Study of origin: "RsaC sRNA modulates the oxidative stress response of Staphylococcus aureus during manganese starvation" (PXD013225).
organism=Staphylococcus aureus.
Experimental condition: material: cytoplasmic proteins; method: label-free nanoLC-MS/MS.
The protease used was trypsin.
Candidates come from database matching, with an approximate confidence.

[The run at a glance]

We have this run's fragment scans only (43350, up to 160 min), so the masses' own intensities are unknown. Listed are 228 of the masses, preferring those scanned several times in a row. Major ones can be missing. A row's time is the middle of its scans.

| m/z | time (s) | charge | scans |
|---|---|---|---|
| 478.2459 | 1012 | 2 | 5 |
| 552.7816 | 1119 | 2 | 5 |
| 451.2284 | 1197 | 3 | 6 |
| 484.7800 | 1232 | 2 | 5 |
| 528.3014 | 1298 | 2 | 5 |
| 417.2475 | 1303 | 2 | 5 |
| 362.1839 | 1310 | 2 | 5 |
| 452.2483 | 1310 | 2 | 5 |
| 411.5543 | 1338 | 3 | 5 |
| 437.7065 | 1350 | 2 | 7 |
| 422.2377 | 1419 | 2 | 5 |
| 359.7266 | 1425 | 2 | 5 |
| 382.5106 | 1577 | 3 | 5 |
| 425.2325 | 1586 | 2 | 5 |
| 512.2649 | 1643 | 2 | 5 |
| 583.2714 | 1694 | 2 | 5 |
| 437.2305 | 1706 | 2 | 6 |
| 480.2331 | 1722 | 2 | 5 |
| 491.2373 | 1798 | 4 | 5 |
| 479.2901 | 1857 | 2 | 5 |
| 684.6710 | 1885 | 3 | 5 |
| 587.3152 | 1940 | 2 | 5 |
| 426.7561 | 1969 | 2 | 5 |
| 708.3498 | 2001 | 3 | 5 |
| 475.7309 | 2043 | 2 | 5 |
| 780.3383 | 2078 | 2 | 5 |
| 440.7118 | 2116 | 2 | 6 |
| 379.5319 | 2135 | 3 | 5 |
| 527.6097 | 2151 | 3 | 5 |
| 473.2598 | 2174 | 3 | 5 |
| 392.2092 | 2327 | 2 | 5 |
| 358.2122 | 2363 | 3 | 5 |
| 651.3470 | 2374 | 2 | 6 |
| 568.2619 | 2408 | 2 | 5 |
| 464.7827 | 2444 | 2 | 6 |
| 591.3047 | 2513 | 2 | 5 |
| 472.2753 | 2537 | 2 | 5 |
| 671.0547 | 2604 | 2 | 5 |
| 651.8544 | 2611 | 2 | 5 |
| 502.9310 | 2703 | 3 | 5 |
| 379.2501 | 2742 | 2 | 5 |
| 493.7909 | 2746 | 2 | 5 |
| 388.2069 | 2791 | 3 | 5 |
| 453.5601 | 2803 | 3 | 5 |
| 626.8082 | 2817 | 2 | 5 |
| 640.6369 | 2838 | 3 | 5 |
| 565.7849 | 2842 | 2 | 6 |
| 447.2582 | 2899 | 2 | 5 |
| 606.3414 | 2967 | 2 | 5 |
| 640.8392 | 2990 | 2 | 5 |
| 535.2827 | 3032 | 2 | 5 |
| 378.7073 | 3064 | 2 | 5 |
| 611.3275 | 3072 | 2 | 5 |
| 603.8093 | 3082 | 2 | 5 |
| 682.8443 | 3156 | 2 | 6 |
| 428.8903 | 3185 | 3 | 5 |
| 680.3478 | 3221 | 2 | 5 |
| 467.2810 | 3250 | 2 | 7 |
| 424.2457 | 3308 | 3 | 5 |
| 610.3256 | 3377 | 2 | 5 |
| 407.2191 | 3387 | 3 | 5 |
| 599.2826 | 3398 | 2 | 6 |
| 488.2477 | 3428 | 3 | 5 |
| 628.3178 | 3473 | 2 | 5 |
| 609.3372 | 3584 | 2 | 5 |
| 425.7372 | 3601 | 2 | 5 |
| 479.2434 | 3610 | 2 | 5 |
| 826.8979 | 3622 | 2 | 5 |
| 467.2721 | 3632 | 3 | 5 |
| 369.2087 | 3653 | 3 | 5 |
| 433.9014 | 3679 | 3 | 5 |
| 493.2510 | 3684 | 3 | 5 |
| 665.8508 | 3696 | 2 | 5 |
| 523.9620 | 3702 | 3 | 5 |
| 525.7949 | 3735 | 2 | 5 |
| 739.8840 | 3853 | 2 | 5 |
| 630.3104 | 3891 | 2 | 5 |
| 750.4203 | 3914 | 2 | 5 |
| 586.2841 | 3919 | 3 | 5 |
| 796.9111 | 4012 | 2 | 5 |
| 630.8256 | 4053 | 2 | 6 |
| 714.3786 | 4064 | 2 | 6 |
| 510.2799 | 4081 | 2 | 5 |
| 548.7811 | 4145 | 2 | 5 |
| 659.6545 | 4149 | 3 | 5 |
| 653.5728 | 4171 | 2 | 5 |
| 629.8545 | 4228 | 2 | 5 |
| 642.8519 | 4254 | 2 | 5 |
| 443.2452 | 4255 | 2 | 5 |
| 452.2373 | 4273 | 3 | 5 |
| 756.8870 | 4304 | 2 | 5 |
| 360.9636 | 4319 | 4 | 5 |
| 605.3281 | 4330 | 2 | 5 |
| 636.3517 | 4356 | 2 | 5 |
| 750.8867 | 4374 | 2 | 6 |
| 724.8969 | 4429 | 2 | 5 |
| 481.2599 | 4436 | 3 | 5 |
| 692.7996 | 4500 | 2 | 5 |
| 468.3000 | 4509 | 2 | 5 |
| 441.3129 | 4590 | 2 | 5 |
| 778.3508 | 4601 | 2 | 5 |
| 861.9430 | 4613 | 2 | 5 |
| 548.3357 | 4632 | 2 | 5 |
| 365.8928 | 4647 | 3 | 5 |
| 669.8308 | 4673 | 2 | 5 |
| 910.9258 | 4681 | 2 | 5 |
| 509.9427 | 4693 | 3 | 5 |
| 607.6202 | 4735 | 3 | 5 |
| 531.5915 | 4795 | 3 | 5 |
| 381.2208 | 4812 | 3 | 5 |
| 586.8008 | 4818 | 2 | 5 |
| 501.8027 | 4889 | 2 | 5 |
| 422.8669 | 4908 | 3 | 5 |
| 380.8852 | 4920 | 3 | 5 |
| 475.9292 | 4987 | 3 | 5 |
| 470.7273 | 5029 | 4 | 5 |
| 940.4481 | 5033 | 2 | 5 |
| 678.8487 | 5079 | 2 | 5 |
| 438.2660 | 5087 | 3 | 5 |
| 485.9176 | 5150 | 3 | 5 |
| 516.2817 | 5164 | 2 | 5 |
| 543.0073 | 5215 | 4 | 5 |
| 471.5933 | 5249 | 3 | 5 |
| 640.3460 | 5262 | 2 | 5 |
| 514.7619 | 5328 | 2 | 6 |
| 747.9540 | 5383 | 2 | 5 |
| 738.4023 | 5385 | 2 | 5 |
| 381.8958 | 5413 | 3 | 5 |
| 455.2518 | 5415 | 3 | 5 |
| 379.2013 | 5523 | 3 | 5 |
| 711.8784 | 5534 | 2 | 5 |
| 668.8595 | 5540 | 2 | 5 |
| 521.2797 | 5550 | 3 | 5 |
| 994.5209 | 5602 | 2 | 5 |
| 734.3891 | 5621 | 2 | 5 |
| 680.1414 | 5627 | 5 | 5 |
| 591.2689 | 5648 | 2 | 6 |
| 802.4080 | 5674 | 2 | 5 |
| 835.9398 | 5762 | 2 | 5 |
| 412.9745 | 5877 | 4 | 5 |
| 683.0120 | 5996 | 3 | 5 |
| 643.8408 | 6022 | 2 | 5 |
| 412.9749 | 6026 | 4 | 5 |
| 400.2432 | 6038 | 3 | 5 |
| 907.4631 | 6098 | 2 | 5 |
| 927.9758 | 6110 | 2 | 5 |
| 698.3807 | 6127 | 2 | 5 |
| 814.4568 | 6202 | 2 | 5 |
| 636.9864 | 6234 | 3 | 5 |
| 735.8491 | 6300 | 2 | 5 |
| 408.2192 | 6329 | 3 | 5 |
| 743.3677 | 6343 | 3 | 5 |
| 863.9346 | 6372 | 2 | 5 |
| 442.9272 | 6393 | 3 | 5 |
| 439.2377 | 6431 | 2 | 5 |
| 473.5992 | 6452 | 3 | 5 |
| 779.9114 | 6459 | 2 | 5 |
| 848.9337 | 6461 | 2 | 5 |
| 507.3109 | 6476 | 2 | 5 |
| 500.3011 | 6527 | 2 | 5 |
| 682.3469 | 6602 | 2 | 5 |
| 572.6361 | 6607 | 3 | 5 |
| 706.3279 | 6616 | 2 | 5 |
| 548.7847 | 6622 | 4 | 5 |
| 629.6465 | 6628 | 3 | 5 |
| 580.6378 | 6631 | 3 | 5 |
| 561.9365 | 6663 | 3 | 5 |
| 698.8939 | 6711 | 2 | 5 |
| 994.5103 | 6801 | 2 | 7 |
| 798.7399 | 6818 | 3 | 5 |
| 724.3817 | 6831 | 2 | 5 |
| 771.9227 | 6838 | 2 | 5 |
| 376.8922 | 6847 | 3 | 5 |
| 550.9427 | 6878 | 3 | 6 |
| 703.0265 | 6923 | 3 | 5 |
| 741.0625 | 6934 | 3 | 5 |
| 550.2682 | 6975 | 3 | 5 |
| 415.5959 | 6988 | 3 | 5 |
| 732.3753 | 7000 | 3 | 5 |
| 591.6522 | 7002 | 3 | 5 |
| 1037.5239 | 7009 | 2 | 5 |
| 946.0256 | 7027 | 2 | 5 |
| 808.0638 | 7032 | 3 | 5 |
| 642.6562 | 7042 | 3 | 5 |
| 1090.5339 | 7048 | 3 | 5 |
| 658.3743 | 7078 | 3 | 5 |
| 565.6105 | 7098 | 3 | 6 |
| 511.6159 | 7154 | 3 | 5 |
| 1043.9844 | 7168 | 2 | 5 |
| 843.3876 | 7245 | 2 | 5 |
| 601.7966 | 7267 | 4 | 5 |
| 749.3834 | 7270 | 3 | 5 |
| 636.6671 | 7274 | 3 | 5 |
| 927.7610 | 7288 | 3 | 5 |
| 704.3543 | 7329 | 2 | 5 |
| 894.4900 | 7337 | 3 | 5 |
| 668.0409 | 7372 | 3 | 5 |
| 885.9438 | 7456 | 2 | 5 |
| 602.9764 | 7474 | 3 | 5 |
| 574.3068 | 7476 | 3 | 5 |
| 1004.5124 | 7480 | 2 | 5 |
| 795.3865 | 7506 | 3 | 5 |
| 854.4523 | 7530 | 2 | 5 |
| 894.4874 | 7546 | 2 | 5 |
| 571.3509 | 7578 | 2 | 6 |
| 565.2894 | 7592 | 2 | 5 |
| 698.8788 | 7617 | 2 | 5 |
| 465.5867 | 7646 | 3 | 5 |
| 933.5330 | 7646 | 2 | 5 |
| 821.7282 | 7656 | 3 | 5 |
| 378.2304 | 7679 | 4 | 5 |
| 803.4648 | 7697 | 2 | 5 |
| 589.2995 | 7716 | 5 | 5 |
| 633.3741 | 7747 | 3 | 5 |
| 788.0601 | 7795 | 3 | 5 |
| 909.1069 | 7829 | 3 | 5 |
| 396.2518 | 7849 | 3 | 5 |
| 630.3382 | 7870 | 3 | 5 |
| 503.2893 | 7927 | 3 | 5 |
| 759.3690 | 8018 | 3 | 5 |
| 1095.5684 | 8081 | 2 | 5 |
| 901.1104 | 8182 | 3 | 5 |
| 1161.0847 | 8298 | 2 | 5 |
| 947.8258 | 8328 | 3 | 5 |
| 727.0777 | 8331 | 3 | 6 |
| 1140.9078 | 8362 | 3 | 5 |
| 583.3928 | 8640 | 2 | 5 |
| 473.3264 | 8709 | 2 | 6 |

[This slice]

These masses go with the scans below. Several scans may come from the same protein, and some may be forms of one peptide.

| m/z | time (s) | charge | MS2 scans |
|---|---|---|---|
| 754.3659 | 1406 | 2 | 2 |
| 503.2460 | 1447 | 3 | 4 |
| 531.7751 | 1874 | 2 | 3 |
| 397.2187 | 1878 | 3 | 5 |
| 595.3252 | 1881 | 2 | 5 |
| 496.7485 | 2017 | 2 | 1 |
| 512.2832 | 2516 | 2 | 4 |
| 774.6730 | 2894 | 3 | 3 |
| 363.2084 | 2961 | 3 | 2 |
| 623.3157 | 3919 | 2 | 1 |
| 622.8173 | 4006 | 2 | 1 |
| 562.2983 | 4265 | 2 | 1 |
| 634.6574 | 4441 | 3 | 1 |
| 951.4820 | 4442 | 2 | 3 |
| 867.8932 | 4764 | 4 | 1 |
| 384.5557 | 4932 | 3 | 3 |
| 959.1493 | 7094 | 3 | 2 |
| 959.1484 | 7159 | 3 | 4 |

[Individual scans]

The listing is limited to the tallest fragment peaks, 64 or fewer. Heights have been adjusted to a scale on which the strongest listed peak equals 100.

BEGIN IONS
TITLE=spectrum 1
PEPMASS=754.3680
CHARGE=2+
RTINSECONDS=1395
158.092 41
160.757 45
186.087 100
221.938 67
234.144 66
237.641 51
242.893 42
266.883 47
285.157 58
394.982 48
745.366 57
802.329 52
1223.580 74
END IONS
Top hit: NAVTEDKADSKDSK
Estimated confidence: low, 60%
Next best: none in contention
From: Uncharacterized protein SAV0385 (SAV0385, P60854), if the peptide is right
What each peak is: 234.144 -> y2, 1223.580 -> y11, 186.087 -> b2, 285.157 -> b3, 158.092 -> a2, 745.366 -> parent-H2O++

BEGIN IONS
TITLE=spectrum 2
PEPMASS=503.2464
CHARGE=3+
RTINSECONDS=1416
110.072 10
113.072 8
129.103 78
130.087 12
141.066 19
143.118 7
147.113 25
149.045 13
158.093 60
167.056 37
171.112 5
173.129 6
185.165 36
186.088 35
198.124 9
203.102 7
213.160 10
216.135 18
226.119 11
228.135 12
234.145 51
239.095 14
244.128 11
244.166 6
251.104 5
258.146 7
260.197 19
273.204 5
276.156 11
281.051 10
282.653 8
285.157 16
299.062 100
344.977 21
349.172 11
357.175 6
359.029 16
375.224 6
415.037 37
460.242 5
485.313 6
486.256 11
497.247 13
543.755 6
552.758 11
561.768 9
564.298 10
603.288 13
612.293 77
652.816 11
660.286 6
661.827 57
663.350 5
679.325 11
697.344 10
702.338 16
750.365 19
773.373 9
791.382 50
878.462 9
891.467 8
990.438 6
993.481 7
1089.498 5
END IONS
Top hit: NAVTEDKADSKDSK
Estimated confidence: very high, 99%
Next best: none in contention
From: Uncharacterized protein SAV0385 (SAV0385, P60854)
What each peak is: 147.113 -> y1, 234.145 -> y2, 349.172 -> y3, 564.298 -> y5, 282.653 -> y5++, 679.325 -> y6, 750.365 -> y7, 878.462 -> y8, 993.481 -> y9, 497.247 -> y9++, 561.768 -> y10++, 612.293 -> y11++, 661.827 -> y12++, 697.344 -> y13++, 186.088 -> b2, 285.157 -> b3, 129.103 -> y1-H2O, 130.087 -> y1-NH3, 216.135 -> y2-H2O, 460.242 -> y4-NH3, 552.758 -> y10-H2O++, 603.288 -> y11-H2O++, 652.816 -> y12-H2O++, 158.093 -> a2, 143.118 -> int AV-CO, 171.112 -> int AV, 244.128 -> int DK

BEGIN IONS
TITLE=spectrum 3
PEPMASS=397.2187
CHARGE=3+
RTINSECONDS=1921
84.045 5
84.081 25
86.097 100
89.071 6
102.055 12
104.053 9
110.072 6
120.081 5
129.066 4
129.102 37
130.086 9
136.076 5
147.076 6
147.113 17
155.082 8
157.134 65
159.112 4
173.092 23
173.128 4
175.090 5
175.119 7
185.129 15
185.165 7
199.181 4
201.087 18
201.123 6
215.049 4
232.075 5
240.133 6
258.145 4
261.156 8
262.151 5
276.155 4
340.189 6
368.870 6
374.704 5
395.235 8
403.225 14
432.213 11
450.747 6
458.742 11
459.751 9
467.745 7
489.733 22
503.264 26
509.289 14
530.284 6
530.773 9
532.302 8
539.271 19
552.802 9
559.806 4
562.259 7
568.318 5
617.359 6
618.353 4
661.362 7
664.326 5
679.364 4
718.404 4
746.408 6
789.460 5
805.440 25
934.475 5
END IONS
Top hit: ALAESTNKVEK
Estimated confidence: very high, 99%
Next best: none in contention
From: a variant or close relative of Uncharacterized protein SAV0385 (SAV0385, P60854)
What each peak is: 147.113 -> y1, 276.155 -> y2, 617.359 -> y5, 718.404 -> y6, 805.440 -> y7, 403.225 -> y7++, 934.475 -> y8, 467.745 -> y8++, 503.264 -> y9++, 559.806 -> y10++, 185.129 -> b2, 129.102 -> y1-H2O, 130.086 -> y1-NH3, 258.145 -> y2-H2O, 458.742 -> y8-H2O++, 157.134 -> a2, 173.092 -> int AE-CO, 201.087 -> int AE, 84.045 -> Imm-E-H2O, 84.081 -> Imm-K-NH3, 86.097 -> Imm-L/I, 102.055 -> Imm-E

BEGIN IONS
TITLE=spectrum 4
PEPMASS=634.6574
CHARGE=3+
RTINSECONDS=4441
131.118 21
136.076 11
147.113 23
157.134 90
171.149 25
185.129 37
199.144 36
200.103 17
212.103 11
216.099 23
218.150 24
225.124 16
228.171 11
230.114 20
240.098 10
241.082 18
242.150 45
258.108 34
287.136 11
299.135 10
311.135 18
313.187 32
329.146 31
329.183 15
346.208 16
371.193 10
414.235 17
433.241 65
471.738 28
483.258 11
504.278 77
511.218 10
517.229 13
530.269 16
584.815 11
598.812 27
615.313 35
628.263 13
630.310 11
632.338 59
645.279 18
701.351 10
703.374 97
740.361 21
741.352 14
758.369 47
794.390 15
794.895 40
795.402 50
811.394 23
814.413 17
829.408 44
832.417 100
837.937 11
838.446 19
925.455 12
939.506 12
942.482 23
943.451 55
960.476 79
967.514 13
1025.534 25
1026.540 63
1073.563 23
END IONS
Top hit: AIQTSQEAIQEAQASQAK
Estimated confidence: very high, 99%
Next best: none in contention
From: Uncharacterized protein SAV0385 (SAV0385, P60854)
What each peak is: 147.113 -> y1, 218.150 -> y2, 346.208 -> y3, 433.241 -> y4, 504.278 -> y5, 632.338 -> y6, 703.374 -> y7, 832.417 -> y8, 960.476 -> y9, 1073.563 -> y10, 701.351 -> y13++, 185.129 -> b2, 313.187 -> b3, 414.235 -> b4, 758.369 -> b7, 829.408 -> b8, 942.482 -> b9, 329.183 -> y3-NH3, 615.313 -> y6-NH3, 814.413 -> y8-H2O, 943.451 -> y9-NH3, 471.738 -> y9-H2O++, 483.258 -> b5-H2O, 740.361 -> b7-H2O, 811.394 -> b8-H2O, 157.134 -> a2, 200.103 -> int AQ, 212.103 -> int QT-H2O, 216.099 -> int SQ, 230.114 -> int QT, 240.098 -> int QE-H2O, 242.150 -> int IQ, 258.108 -> int QE, 287.136 -> int QAS, 311.135 -> int QEA-H2O, 329.146 -> int QEA, 371.193 -> int IQE

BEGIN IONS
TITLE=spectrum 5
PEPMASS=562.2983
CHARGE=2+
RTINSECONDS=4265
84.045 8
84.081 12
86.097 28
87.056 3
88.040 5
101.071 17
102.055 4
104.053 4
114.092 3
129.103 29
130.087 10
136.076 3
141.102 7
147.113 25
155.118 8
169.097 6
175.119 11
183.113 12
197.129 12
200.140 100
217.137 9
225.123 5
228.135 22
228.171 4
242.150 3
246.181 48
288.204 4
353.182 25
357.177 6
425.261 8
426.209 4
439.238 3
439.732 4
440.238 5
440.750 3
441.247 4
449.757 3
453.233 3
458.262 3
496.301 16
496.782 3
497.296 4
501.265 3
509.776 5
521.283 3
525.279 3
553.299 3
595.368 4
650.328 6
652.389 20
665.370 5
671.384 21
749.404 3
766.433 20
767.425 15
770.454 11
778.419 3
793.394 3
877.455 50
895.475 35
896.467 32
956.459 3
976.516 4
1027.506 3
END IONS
Top hit: MLTKEFAQR
Estimated confidence: high, 90%
Next best: none in contention
From: Uncharacterized protein SAV0385 (SAV0385, P60854)
What each peak is: 175.119 -> y1, 521.283 -> y4, 650.328 -> y5, 778.419 -> y6, 440.238 -> y7++, 496.782 -> y8++, 217.137 -> a2, 553.299 -> parent-H2O++, 84.045 -> Imm-E-H2O, 84.081 -> Imm-K-NH3, 86.097 -> Imm-L/I, 101.071 -> Imm-Q, 102.055 -> Imm-E, 104.053 -> Imm-M
Apparently also in the isolation window: NIENGVAHIR [z=2] - 228.135 -> b2, 288.204 -> y2, 357.177 -> b3, 425.261 -> y3, 496.301 -> y4, 595.368 -> y5, 652.389 -> y6, 766.433 -> y7, 895.475 -> y8

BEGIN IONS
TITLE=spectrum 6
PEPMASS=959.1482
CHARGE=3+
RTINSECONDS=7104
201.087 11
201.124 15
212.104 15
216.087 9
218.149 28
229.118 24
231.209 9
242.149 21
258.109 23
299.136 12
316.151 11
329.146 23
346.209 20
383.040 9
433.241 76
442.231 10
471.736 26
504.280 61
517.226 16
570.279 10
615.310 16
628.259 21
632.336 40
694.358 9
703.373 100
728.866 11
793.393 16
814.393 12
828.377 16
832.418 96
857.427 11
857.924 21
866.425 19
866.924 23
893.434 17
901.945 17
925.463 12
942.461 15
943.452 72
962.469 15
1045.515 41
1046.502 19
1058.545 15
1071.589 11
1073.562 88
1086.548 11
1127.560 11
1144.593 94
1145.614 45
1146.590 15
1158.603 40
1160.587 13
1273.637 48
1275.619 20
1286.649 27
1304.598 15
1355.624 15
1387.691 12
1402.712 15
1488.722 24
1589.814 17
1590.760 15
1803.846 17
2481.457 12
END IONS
Relative to scan 4, this peptide measures about 973.47 Da heavier. Shared peaks include scan 4's y2, y3, y4, y5, y6, y7, y8 and y10. Moved by the same mass: that scan's b2 to 1158.603 (b11 here), b3 to 1286.649 (b12 here), b4 to 1387.691 (b13 here).
Top hit: IDSNSESLKAIQTSQEAIQEAQASQAK
Estimated confidence: very high, 99%
Next best: none in contention
From: Uncharacterized protein SAV0385 (SAV0385, P60854)
What each peak is: 218.149 -> y2, 346.209 -> y3, 433.241 -> y4, 504.280 -> y5, 632.336 -> y6, 703.373 -> y7, 832.418 -> y8, 1073.562 -> y10, 1144.593 -> y11, 1273.637 -> y12, 1488.722 -> y14, 229.118 -> b2, 316.151 -> b3, 517.226 -> b5, 1045.515 -> b10, 1158.603 -> b11, 1286.649 -> b12, 1387.691 -> b13, 694.358 -> b13++, 866.425 -> b16++, 901.945 -> b17++, 615.310 -> y6-NH3, 942.461 -> y9-H2O, 943.452 -> y9-NH3, 471.736 -> y9-H2O++, 1127.560 -> y11-NH3, 628.259 -> b6-H2O, 828.377 -> b8-H2O, 728.866 -> b14-H2O++, 793.393 -> b15-NH3++, 857.427 -> b16-H2O++, 893.434 -> b17-NH3++, 201.124 -> a2, 201.087 -> int EA, 242.149 -> int IQ, 258.109 -> int QE, 329.146 -> int QEA, 442.231 -> int QEAI, 857.924 -> b16-H2O++ 13C, 866.924 -> b16++ 13C

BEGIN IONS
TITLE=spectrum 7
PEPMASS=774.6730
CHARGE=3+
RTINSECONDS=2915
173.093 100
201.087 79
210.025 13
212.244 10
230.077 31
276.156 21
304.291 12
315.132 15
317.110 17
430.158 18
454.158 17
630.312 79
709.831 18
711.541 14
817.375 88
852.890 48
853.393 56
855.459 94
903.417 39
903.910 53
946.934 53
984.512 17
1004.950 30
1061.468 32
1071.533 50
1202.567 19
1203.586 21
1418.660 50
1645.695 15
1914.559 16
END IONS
Top hit: AENDSTASQSEMSEPKPQEEK
Estimated confidence: very high, 98%
Next best: none in contention
From: Uncharacterized protein SAV0385 (SAV0385, P60854)
What each peak is: 276.156 -> y2, 630.312 -> y5, 855.459 -> y7, 1071.533 -> y9, 1202.567 -> y10, 1418.660 -> y12, 709.831 -> y12++, 817.375 -> y14++, 852.890 -> y15++, 903.417 -> y16++, 946.934 -> y17++, 1061.468 -> y19++, 201.087 -> b2, 315.132 -> b3, 430.158 -> b4, 173.093 -> a2, 230.077 -> int ND, 317.110 -> int NDS, 853.393 -> y15++ 13C, 903.910 -> y16++ 13C

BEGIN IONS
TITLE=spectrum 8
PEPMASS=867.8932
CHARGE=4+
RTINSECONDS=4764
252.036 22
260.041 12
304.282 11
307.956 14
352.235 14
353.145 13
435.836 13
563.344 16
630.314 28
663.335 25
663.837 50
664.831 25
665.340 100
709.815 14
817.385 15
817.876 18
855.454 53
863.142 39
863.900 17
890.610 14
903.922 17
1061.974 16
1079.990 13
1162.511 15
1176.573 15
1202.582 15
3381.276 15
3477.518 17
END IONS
Top hit: QATSNDSLEAKAENDSTASQSEMSEPKPQEEK at M+2
Estimated confidence: very low, 35%
Next best: QVTSNDSSEAKAENDSTASQSEM[+15.9949]AEPKPQEEK [very low, 10%]; QATSNDSLEAKAENDSTASQ[+0.9840]SEMSEPKPQEEK at M+1 [very low, 5%]; QATSNDSLEAKAENDSTASQSEM[+15.9949]AEPKPQEEK at M+2 [very low, 5%]
From: Uncharacterized protein SAV0385 (SAV0385, P60854), if the peptide is right
What each peak is (first sequence): 630.314 -> y5, 855.454 -> y7, 1202.582 -> y10, 709.815 -> y12++, 817.385 -> y14++, 863.142 -> parent-NH3++++

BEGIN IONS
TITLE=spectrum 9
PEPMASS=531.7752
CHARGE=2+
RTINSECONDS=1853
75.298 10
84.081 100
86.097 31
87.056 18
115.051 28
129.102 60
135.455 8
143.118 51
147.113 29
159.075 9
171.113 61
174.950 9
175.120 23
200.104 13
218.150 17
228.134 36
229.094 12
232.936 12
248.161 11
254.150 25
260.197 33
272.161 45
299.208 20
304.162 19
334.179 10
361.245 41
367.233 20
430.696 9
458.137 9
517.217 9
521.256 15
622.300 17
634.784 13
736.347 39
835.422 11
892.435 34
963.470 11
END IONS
Top hit: VAGVNTSTDAK
Estimated confidence: very high, 99%
Next best: none in contention
From: Uncharacterized protein SAV0385 (SAV0385, P60854)
What each peak is: 147.113 -> y1, 218.150 -> y2, 521.256 -> y5, 622.300 -> y6, 736.347 -> y7, 835.422 -> y8, 892.435 -> y9, 963.470 -> y10, 171.113 -> b2, 228.134 -> b3, 129.102 -> y1-H2O, 143.118 -> a2, 84.081 -> Imm-K-NH3, 87.056 -> Imm-N

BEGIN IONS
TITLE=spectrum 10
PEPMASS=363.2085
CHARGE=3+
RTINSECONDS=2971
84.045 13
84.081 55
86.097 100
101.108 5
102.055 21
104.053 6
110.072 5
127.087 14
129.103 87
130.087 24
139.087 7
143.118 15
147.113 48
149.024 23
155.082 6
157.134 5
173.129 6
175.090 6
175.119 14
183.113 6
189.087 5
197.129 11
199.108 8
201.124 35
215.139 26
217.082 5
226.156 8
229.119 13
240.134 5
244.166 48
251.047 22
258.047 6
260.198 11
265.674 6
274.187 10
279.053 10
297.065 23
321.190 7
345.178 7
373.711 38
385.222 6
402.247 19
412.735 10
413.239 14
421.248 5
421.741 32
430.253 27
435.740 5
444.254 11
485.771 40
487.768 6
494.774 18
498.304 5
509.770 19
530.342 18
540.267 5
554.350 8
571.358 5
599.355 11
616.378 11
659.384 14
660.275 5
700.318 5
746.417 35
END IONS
Top hit: VELSEKQVR
Estimated confidence: very high, 99%
Next best: none in contention
From: Uncharacterized protein SAV0385 (SAV0385, P60854)
What each peak is: 175.119 -> y1, 274.187 -> y2, 402.247 -> y3, 530.342 -> y4, 265.674 -> y4++, 659.384 -> y5, 746.417 -> y6, 373.711 -> y6++, 430.253 -> y7++, 494.774 -> y8++, 229.119 -> b2, 385.222 -> y3-NH3, 321.190 -> y5-H2O++, 421.248 -> y7-H2O++, 421.741 -> y7-NH3++, 485.771 -> y8-H2O++, 540.267 -> b5-H2O, 201.124 -> a2, 189.087 -> int SE-CO, 217.082 -> int SE, 345.178 -> int SEK, 84.045 -> Imm-E-H2O, 84.081 -> Imm-K-NH3, 86.097 -> Imm-L/I, 101.108 -> Imm-K, 102.055 -> Imm-E

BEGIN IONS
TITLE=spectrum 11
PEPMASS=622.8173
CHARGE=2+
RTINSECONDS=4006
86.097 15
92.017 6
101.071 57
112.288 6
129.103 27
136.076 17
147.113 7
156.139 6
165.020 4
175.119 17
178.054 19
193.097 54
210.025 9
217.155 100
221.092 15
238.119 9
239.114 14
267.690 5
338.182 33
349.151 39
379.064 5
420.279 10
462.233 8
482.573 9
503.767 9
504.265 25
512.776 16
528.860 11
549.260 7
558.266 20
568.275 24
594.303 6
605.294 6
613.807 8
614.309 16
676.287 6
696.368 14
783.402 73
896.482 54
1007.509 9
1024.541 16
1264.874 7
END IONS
Top hit: GYQLSKTEYR
Estimated confidence: very high, 99%
Next best: none in contention
From: Uncharacterized protein SAV0385 (SAV0385, P60854)
What each peak is: 175.119 -> y1, 338.182 -> y2, 568.275 -> y4, 696.368 -> y5, 783.402 -> y6, 896.482 -> y7, 1024.541 -> y8, 512.776 -> y8++, 594.303 -> y9++, 221.092 -> b2, 349.151 -> b3, 462.233 -> b4, 549.260 -> b5, 1007.509 -> y8-NH3, 503.767 -> y8-H2O++, 504.265 -> y8-NH3++, 193.097 -> a2, 613.807 -> parent-H2O++, 614.309 -> parent-NH3++, 86.097 -> Imm-L/I, 101.071 -> Imm-Q, 136.076 -> Imm-Y

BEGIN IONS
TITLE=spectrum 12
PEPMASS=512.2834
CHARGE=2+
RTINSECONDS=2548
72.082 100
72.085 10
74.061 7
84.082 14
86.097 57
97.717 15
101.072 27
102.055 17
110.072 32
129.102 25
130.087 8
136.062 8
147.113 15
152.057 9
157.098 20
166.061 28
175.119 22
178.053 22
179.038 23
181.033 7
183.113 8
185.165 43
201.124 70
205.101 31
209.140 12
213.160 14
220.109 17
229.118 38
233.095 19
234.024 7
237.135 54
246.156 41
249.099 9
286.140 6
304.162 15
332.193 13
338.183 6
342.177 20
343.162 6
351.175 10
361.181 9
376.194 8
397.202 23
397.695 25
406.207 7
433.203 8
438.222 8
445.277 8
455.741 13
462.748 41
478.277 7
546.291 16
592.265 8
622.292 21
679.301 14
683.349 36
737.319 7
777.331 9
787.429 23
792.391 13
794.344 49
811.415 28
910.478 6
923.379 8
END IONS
Top hit: IVQHLEER
Estimated confidence: very high, 99%
Next best: none in contention
From: Uncharacterized protein SAV0385 (SAV0385, P60854)
What each peak is: 175.119 -> y1, 304.162 -> y2, 433.203 -> y3, 546.291 -> y4, 683.349 -> y5, 342.177 -> y5++, 811.415 -> y6, 406.207 -> y6++, 910.478 -> y7, 455.741 -> y7++, 213.160 -> b2, 478.277 -> b4, 397.202 -> y6-H2O++, 397.695 -> y6-NH3++, 185.165 -> a2, 72.082 -> Imm-V, 86.097 -> Imm-L/I, 101.072 -> Imm-Q, 102.055 -> Imm-E, 110.072 -> Imm-H

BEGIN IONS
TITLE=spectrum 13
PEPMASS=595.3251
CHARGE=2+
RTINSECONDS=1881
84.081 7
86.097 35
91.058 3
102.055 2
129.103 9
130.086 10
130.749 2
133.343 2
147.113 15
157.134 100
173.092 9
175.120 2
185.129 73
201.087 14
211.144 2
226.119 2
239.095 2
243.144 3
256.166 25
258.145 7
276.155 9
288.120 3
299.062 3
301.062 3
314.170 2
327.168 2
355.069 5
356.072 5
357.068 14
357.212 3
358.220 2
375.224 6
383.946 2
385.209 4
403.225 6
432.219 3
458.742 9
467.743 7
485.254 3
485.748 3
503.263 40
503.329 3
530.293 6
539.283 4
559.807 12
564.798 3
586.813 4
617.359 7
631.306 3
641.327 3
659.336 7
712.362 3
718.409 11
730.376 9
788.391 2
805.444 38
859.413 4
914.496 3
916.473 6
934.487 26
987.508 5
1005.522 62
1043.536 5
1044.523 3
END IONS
Same neutral mass as scan 3, in a different charge state. Recurring here: scan 3's y5, y6, y7, y7++, y8, y8++, y9++ and y10++.
Top hit: ALAESTNKVEK
Estimated confidence: very high, 99%
Next best: none in contention
From: a variant or close relative of Uncharacterized protein SAV0385 (SAV0385, P60854)
What each peak is: 147.113 -> y1, 276.155 -> y2, 375.224 -> y3, 617.359 -> y5, 718.409 -> y6, 805.444 -> y7, 403.225 -> y7++, 934.487 -> y8, 467.743 -> y8++, 1005.522 -> y9, 503.263 -> y9++, 559.807 -> y10++, 185.129 -> b2, 256.166 -> b3, 385.209 -> b4, 914.496 -> b9, 1043.536 -> b10, 129.103 -> y1-H2O, 130.086 -> y1-NH3, 258.145 -> y2-H2O, 357.212 -> y3-H2O, 916.473 -> y8-H2O, 458.742 -> y8-H2O++, 987.508 -> y9-H2O, 157.134 -> a2, 586.813 -> parent-NH3++, 173.092 -> int AE-CO, 201.087 -> int AE, 243.144 -> int NK, 288.120 -> int AES, 314.170 -> int LAE, 84.081 -> Imm-K-NH3, 86.097 -> Imm-L/I, 102.055 -> Imm-E

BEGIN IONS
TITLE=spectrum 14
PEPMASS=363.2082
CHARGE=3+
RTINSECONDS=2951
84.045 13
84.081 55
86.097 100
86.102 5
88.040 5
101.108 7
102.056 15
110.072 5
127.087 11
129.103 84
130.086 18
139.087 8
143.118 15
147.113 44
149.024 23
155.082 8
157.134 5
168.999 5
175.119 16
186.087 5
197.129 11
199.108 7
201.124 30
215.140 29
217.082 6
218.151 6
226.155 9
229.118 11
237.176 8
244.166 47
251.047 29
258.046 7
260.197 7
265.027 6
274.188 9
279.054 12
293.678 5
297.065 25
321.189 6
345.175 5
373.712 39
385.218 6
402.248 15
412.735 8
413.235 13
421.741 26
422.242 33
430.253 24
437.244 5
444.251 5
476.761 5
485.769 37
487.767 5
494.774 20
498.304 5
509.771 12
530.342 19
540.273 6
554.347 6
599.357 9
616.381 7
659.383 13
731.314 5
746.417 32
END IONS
The same precursor as scan 10 and at about the same time. Shared peaks include that scan's y2, y3, y4, y5, y6, y6++, y7++ and y8++.
Top hit: VELSEKQVR
Estimated confidence: very high, 99%
Next best: none in contention
From: Uncharacterized protein SAV0385 (SAV0385, P60854)
What each peak is: 175.119 -> y1, 274.188 -> y2, 402.248 -> y3, 530.342 -> y4, 659.383 -> y5, 746.417 -> y6, 373.712 -> y6++, 430.253 -> y7++, 494.774 -> y8++, 229.118 -> b2, 385.218 -> y3-NH3, 321.189 -> y5-H2O++, 421.741 -> y7-NH3++, 485.769 -> y8-H2O++, 540.273 -> b5-H2O, 201.124 -> a2, 345.175 -> int SEK, 84.045 -> Imm-E-H2O, 84.081 -> Imm-K-NH3, 86.097 -> Imm-L/I, 101.108 -> Imm-K, 102.056 -> Imm-E

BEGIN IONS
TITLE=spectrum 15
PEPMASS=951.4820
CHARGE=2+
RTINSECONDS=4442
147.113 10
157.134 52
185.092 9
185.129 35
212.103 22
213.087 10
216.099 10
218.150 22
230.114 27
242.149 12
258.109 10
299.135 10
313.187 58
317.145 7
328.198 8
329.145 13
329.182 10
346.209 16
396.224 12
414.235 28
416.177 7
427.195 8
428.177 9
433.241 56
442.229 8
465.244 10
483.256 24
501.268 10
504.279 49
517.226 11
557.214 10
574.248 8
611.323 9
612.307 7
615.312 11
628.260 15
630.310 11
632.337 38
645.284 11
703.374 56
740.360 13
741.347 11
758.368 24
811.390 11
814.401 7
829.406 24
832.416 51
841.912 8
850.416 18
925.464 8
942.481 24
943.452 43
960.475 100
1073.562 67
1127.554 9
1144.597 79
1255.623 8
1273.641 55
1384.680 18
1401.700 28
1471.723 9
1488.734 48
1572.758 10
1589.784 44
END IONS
Same neutral mass as scan 4, in a different charge state and at about the same time. Shared peaks include that scan's y3, y4, y5, y6, y7, y8, y9 and y10.
Top hit: AIQTSQEAIQEAQASQAK
Estimated confidence: very high, 99%
Next best: none in contention
From: Uncharacterized protein SAV0385 (SAV0385, P60854)
What each peak is: 147.113 -> y1, 218.150 -> y2, 346.209 -> y3, 433.241 -> y4, 504.279 -> y5, 632.337 -> y6, 703.374 -> y7, 832.416 -> y8, 960.475 -> y9, 1073.562 -> y10, 1144.597 -> y11, 1273.641 -> y12, 1401.700 -> y13, 1488.734 -> y14, 1589.784 -> y15, 185.129 -> b2, 313.187 -> b3, 414.235 -> b4, 501.268 -> b5, 758.368 -> b7, 829.406 -> b8, 328.198 -> y3-H2O, 329.182 -> y3-NH3, 615.312 -> y6-NH3, 814.401 -> y8-H2O, 943.452 -> y9-NH3, 1255.623 -> y12-H2O, 1384.680 -> y13-NH3, 1572.758 -> y15-NH3, 850.416 -> y16-H2O++, 396.224 -> b4-H2O, 483.256 -> b5-H2O, 740.360 -> b7-H2O, 741.347 -> b7-NH3, 811.390 -> b8-H2O, 925.464 -> b9-NH3, 157.134 -> a2, 212.103 -> int QT-H2O, 216.099 -> int SQ, 230.114 -> int QT, 242.149 -> int IQ, 258.109 -> int QE, 299.135 -> int QTS-H2O, 317.145 -> int QTS, 329.145 -> int QEA, 416.177 -> int SQEA, 442.229 -> int QEAI

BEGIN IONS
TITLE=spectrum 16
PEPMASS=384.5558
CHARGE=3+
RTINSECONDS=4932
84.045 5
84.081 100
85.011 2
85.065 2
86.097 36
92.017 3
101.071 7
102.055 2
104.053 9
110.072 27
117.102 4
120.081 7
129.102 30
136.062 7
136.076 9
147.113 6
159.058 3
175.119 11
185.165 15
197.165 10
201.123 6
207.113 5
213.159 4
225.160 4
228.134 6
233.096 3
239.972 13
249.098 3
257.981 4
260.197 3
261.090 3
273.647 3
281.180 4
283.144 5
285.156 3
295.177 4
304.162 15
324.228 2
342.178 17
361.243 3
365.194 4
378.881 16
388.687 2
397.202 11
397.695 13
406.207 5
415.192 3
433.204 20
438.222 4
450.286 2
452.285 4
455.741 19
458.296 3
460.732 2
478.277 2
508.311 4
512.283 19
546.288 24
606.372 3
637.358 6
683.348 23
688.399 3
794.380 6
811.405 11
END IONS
Relative to scan 12, the neutral mass is about 128.09 Da heavier. Recurring here: scan 12's y2, y3, y4, y5, y5++, y6, y6++ and y7++. Shifted by that mass: scan 12's b4 to 606.372 (b5 here).
Top hit: KIVQHLEER
Estimated confidence: very high, 99%
Next best: none in contention
From: Uncharacterized protein SAV0385 (SAV0385, P60854)
What each peak is: 175.119 -> y1, 304.162 -> y2, 433.204 -> y3, 546.288 -> y4, 273.647 -> y4++, 683.348 -> y5, 342.178 -> y5++, 811.405 -> y6, 406.207 -> y6++, 455.741 -> y7++, 512.283 -> y8++, 606.372 -> b5, 415.192 -> y3-H2O, 794.380 -> y6-NH3, 397.202 -> y6-H2O++, 397.695 -> y6-NH3++, 225.160 -> b2-NH3, 324.228 -> b3-NH3, 452.285 -> b4-NH3, 295.177 -> b5-NH3++, 378.881 -> parent-NH3+++, 185.165 -> int IV-CO, 213.159 -> int IV, 228.134 -> int VQ, 365.194 -> int VQH, 478.277 -> int IVQH, 84.045 -> Imm-E-H2O, 84.081 -> Imm-K-NH3, 86.097 -> Imm-L/I, 101.071 -> Imm-Q, 102.055 -> Imm-E, 110.072 -> Imm-H

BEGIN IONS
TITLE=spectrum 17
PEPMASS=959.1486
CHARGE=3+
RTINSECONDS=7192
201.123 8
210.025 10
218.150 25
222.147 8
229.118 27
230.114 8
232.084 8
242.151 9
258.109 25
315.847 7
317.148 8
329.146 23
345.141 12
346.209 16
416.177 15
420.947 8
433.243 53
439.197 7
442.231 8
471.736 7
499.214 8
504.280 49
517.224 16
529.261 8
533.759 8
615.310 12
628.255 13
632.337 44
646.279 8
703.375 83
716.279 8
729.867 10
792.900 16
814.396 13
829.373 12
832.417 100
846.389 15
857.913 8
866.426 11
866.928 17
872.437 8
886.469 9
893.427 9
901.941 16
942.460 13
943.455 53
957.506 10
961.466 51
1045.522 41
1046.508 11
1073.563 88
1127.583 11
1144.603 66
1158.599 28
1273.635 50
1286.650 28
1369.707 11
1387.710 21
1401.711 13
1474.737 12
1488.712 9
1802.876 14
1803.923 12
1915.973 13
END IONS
The same precursor as scan 6. The peaks in common include that scan's y5, y6, y7, y8, y10, y11, y12 and y14.
Top hit: IDSNSESLKAIQTSQEAIQEAQASQAK
Estimated confidence: very high, 99%
Next best: none in contention
From: Uncharacterized protein SAV0385 (SAV0385, P60854)
What each peak is: 218.150 -> y2, 346.209 -> y3, 433.243 -> y4, 504.280 -> y5, 632.337 -> y6, 703.375 -> y7, 832.417 -> y8, 1073.563 -> y10, 1144.603 -> y11, 1273.635 -> y12, 1401.711 -> y13, 1488.712 -> y14, 229.118 -> b2, 517.224 -> b5, 646.279 -> b6, 846.389 -> b8, 1045.522 -> b10, 1158.599 -> b11, 1286.650 -> b12, 1387.710 -> b13, 1474.737 -> b14, 866.426 -> b16++, 1802.876 -> b17, 901.941 -> b17++, 1915.973 -> b18, 615.310 -> y6-NH3, 814.396 -> y8-H2O, 942.460 -> y9-H2O, 943.455 -> y9-NH3, 471.736 -> y9-H2O++, 1127.583 -> y11-NH3, 499.214 -> b5-H2O, 628.255 -> b6-H2O, 716.279 -> b7-NH3, 829.373 -> b8-NH3, 1369.707 -> b13-H2O, 792.900 -> b15-H2O++, 857.913 -> b16-NH3++, 893.427 -> b17-NH3++, 201.123 -> a2, 230.114 -> int QT, 242.151 -> int IQ, 258.109 -> int QE, 317.148 -> int QTS, 329.146 -> int QEA, 345.141 -> int SQE, 416.177 -> int SQEA, 442.231 -> int QEAI, 866.928 -> b16++ 13C

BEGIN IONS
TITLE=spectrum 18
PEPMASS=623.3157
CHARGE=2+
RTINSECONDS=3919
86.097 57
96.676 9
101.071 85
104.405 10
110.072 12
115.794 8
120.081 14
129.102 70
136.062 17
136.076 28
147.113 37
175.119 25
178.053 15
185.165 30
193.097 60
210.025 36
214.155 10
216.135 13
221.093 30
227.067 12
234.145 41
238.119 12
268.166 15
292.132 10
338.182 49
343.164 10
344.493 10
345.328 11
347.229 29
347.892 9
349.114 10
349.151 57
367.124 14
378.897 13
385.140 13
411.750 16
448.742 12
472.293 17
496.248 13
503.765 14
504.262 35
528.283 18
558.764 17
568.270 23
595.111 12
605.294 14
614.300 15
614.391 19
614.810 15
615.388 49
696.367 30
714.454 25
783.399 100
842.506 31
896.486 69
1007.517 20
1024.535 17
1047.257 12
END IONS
Top hit: GYQLSKTEYR at M+1
Estimated confidence: high, 90%
Next best: none in contention
From: Uncharacterized protein SAV0385 (SAV0385, P60854)
What each peak is: 175.119 -> y1, 338.182 -> y2, 568.270 -> y4, 696.367 -> y5, 783.399 -> y6, 896.486 -> y7, 448.742 -> y7++, 1024.535 -> y8, 221.093 -> b2, 349.151 -> b3, 1007.517 -> y8-NH3, 503.765 -> y8-H2O++, 504.262 -> y8-NH3++, 193.097 -> a2, 614.300 -> parent-NH3++, 216.135 -> int SK, 292.132 -> int YQ, 86.097 -> Imm-L/I, 101.071 -> Imm-Q, 136.076 -> Imm-Y

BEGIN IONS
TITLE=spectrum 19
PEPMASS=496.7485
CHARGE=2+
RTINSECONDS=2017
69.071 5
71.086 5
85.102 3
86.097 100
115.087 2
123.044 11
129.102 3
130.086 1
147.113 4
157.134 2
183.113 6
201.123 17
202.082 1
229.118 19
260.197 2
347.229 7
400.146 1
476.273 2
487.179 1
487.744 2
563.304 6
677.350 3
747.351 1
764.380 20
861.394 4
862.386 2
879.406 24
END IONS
Top hit: IDSNSESLK
Estimated confidence: very high, 99%
Next best: none in contention
From: Uncharacterized protein SAV0385 (SAV0385, P60854)
What each peak is: 147.113 -> y1, 260.197 -> y2, 347.229 -> y3, 476.273 -> y4, 563.304 -> y5, 677.350 -> y6, 764.380 -> y7, 879.406 -> y8, 229.118 -> b2, 129.102 -> y1-H2O, 130.086 -> y1-NH3, 747.351 -> y7-NH3, 861.394 -> y8-H2O, 862.386 -> y8-NH3, 201.123 -> a2, 487.744 -> parent-H2O++, 202.082 -> int SN, 86.097 -> Imm-L/I

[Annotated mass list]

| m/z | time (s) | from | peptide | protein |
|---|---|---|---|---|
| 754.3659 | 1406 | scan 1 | NAVTEDKADSKDSK (uncertain) | SAV0385, if the peptide is right |
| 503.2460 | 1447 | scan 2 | NAVTEDKADSKDSK | SAV0385 |
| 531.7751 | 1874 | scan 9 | VAGVNTSTDAK | SAV0385 |
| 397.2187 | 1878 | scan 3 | ALAESTNKVEK | a variant or close relative of SAV0385 |
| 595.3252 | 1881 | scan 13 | ALAESTNKVEK | a variant or close relative of SAV0385 |
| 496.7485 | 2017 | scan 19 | IDSNSESLK | SAV0385 |
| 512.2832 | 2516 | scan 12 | IVQHLEER | SAV0385 |
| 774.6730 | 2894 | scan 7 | AENDSTASQSEMSEPKPQEEK | SAV0385 |
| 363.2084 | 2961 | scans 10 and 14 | VELSEKQVR | SAV0385 |
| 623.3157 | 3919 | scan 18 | GYQLSKTEYR at M+1 | SAV0385 |
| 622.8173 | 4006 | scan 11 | GYQLSKTEYR | SAV0385 |
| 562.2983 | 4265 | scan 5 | MLTKEFAQR | SAV0385 |
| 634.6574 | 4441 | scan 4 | AIQTSQEAIQEAQASQAK | SAV0385 |
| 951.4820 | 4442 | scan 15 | AIQTSQEAIQEAQASQAK | SAV0385 |
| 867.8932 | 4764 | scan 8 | QATSNDSLEAKAENDSTASQSEMSEPKPQEEK at M+2 (only a guess) | SAV0385, if the peptide is right |
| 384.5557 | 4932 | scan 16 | KIVQHLEER | SAV0385 |
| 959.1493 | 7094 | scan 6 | IDSNSESLKAIQTSQEAIQEAQASQAK | SAV0385 |
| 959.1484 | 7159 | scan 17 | IDSNSESLKAIQTSQEAIQEAQASQAK | SAV0385 |

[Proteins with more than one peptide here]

- Scans 2, 3, 4, 5, 6, 7, 9, 10, 11, 12, 13, 14, 15, 16, 17, 18 and 19: 12 peptides of Uncharacterized protein SAV0385 (SAV0385, P60854) or of its close relatives. Scans 1 and 8 may belong here too.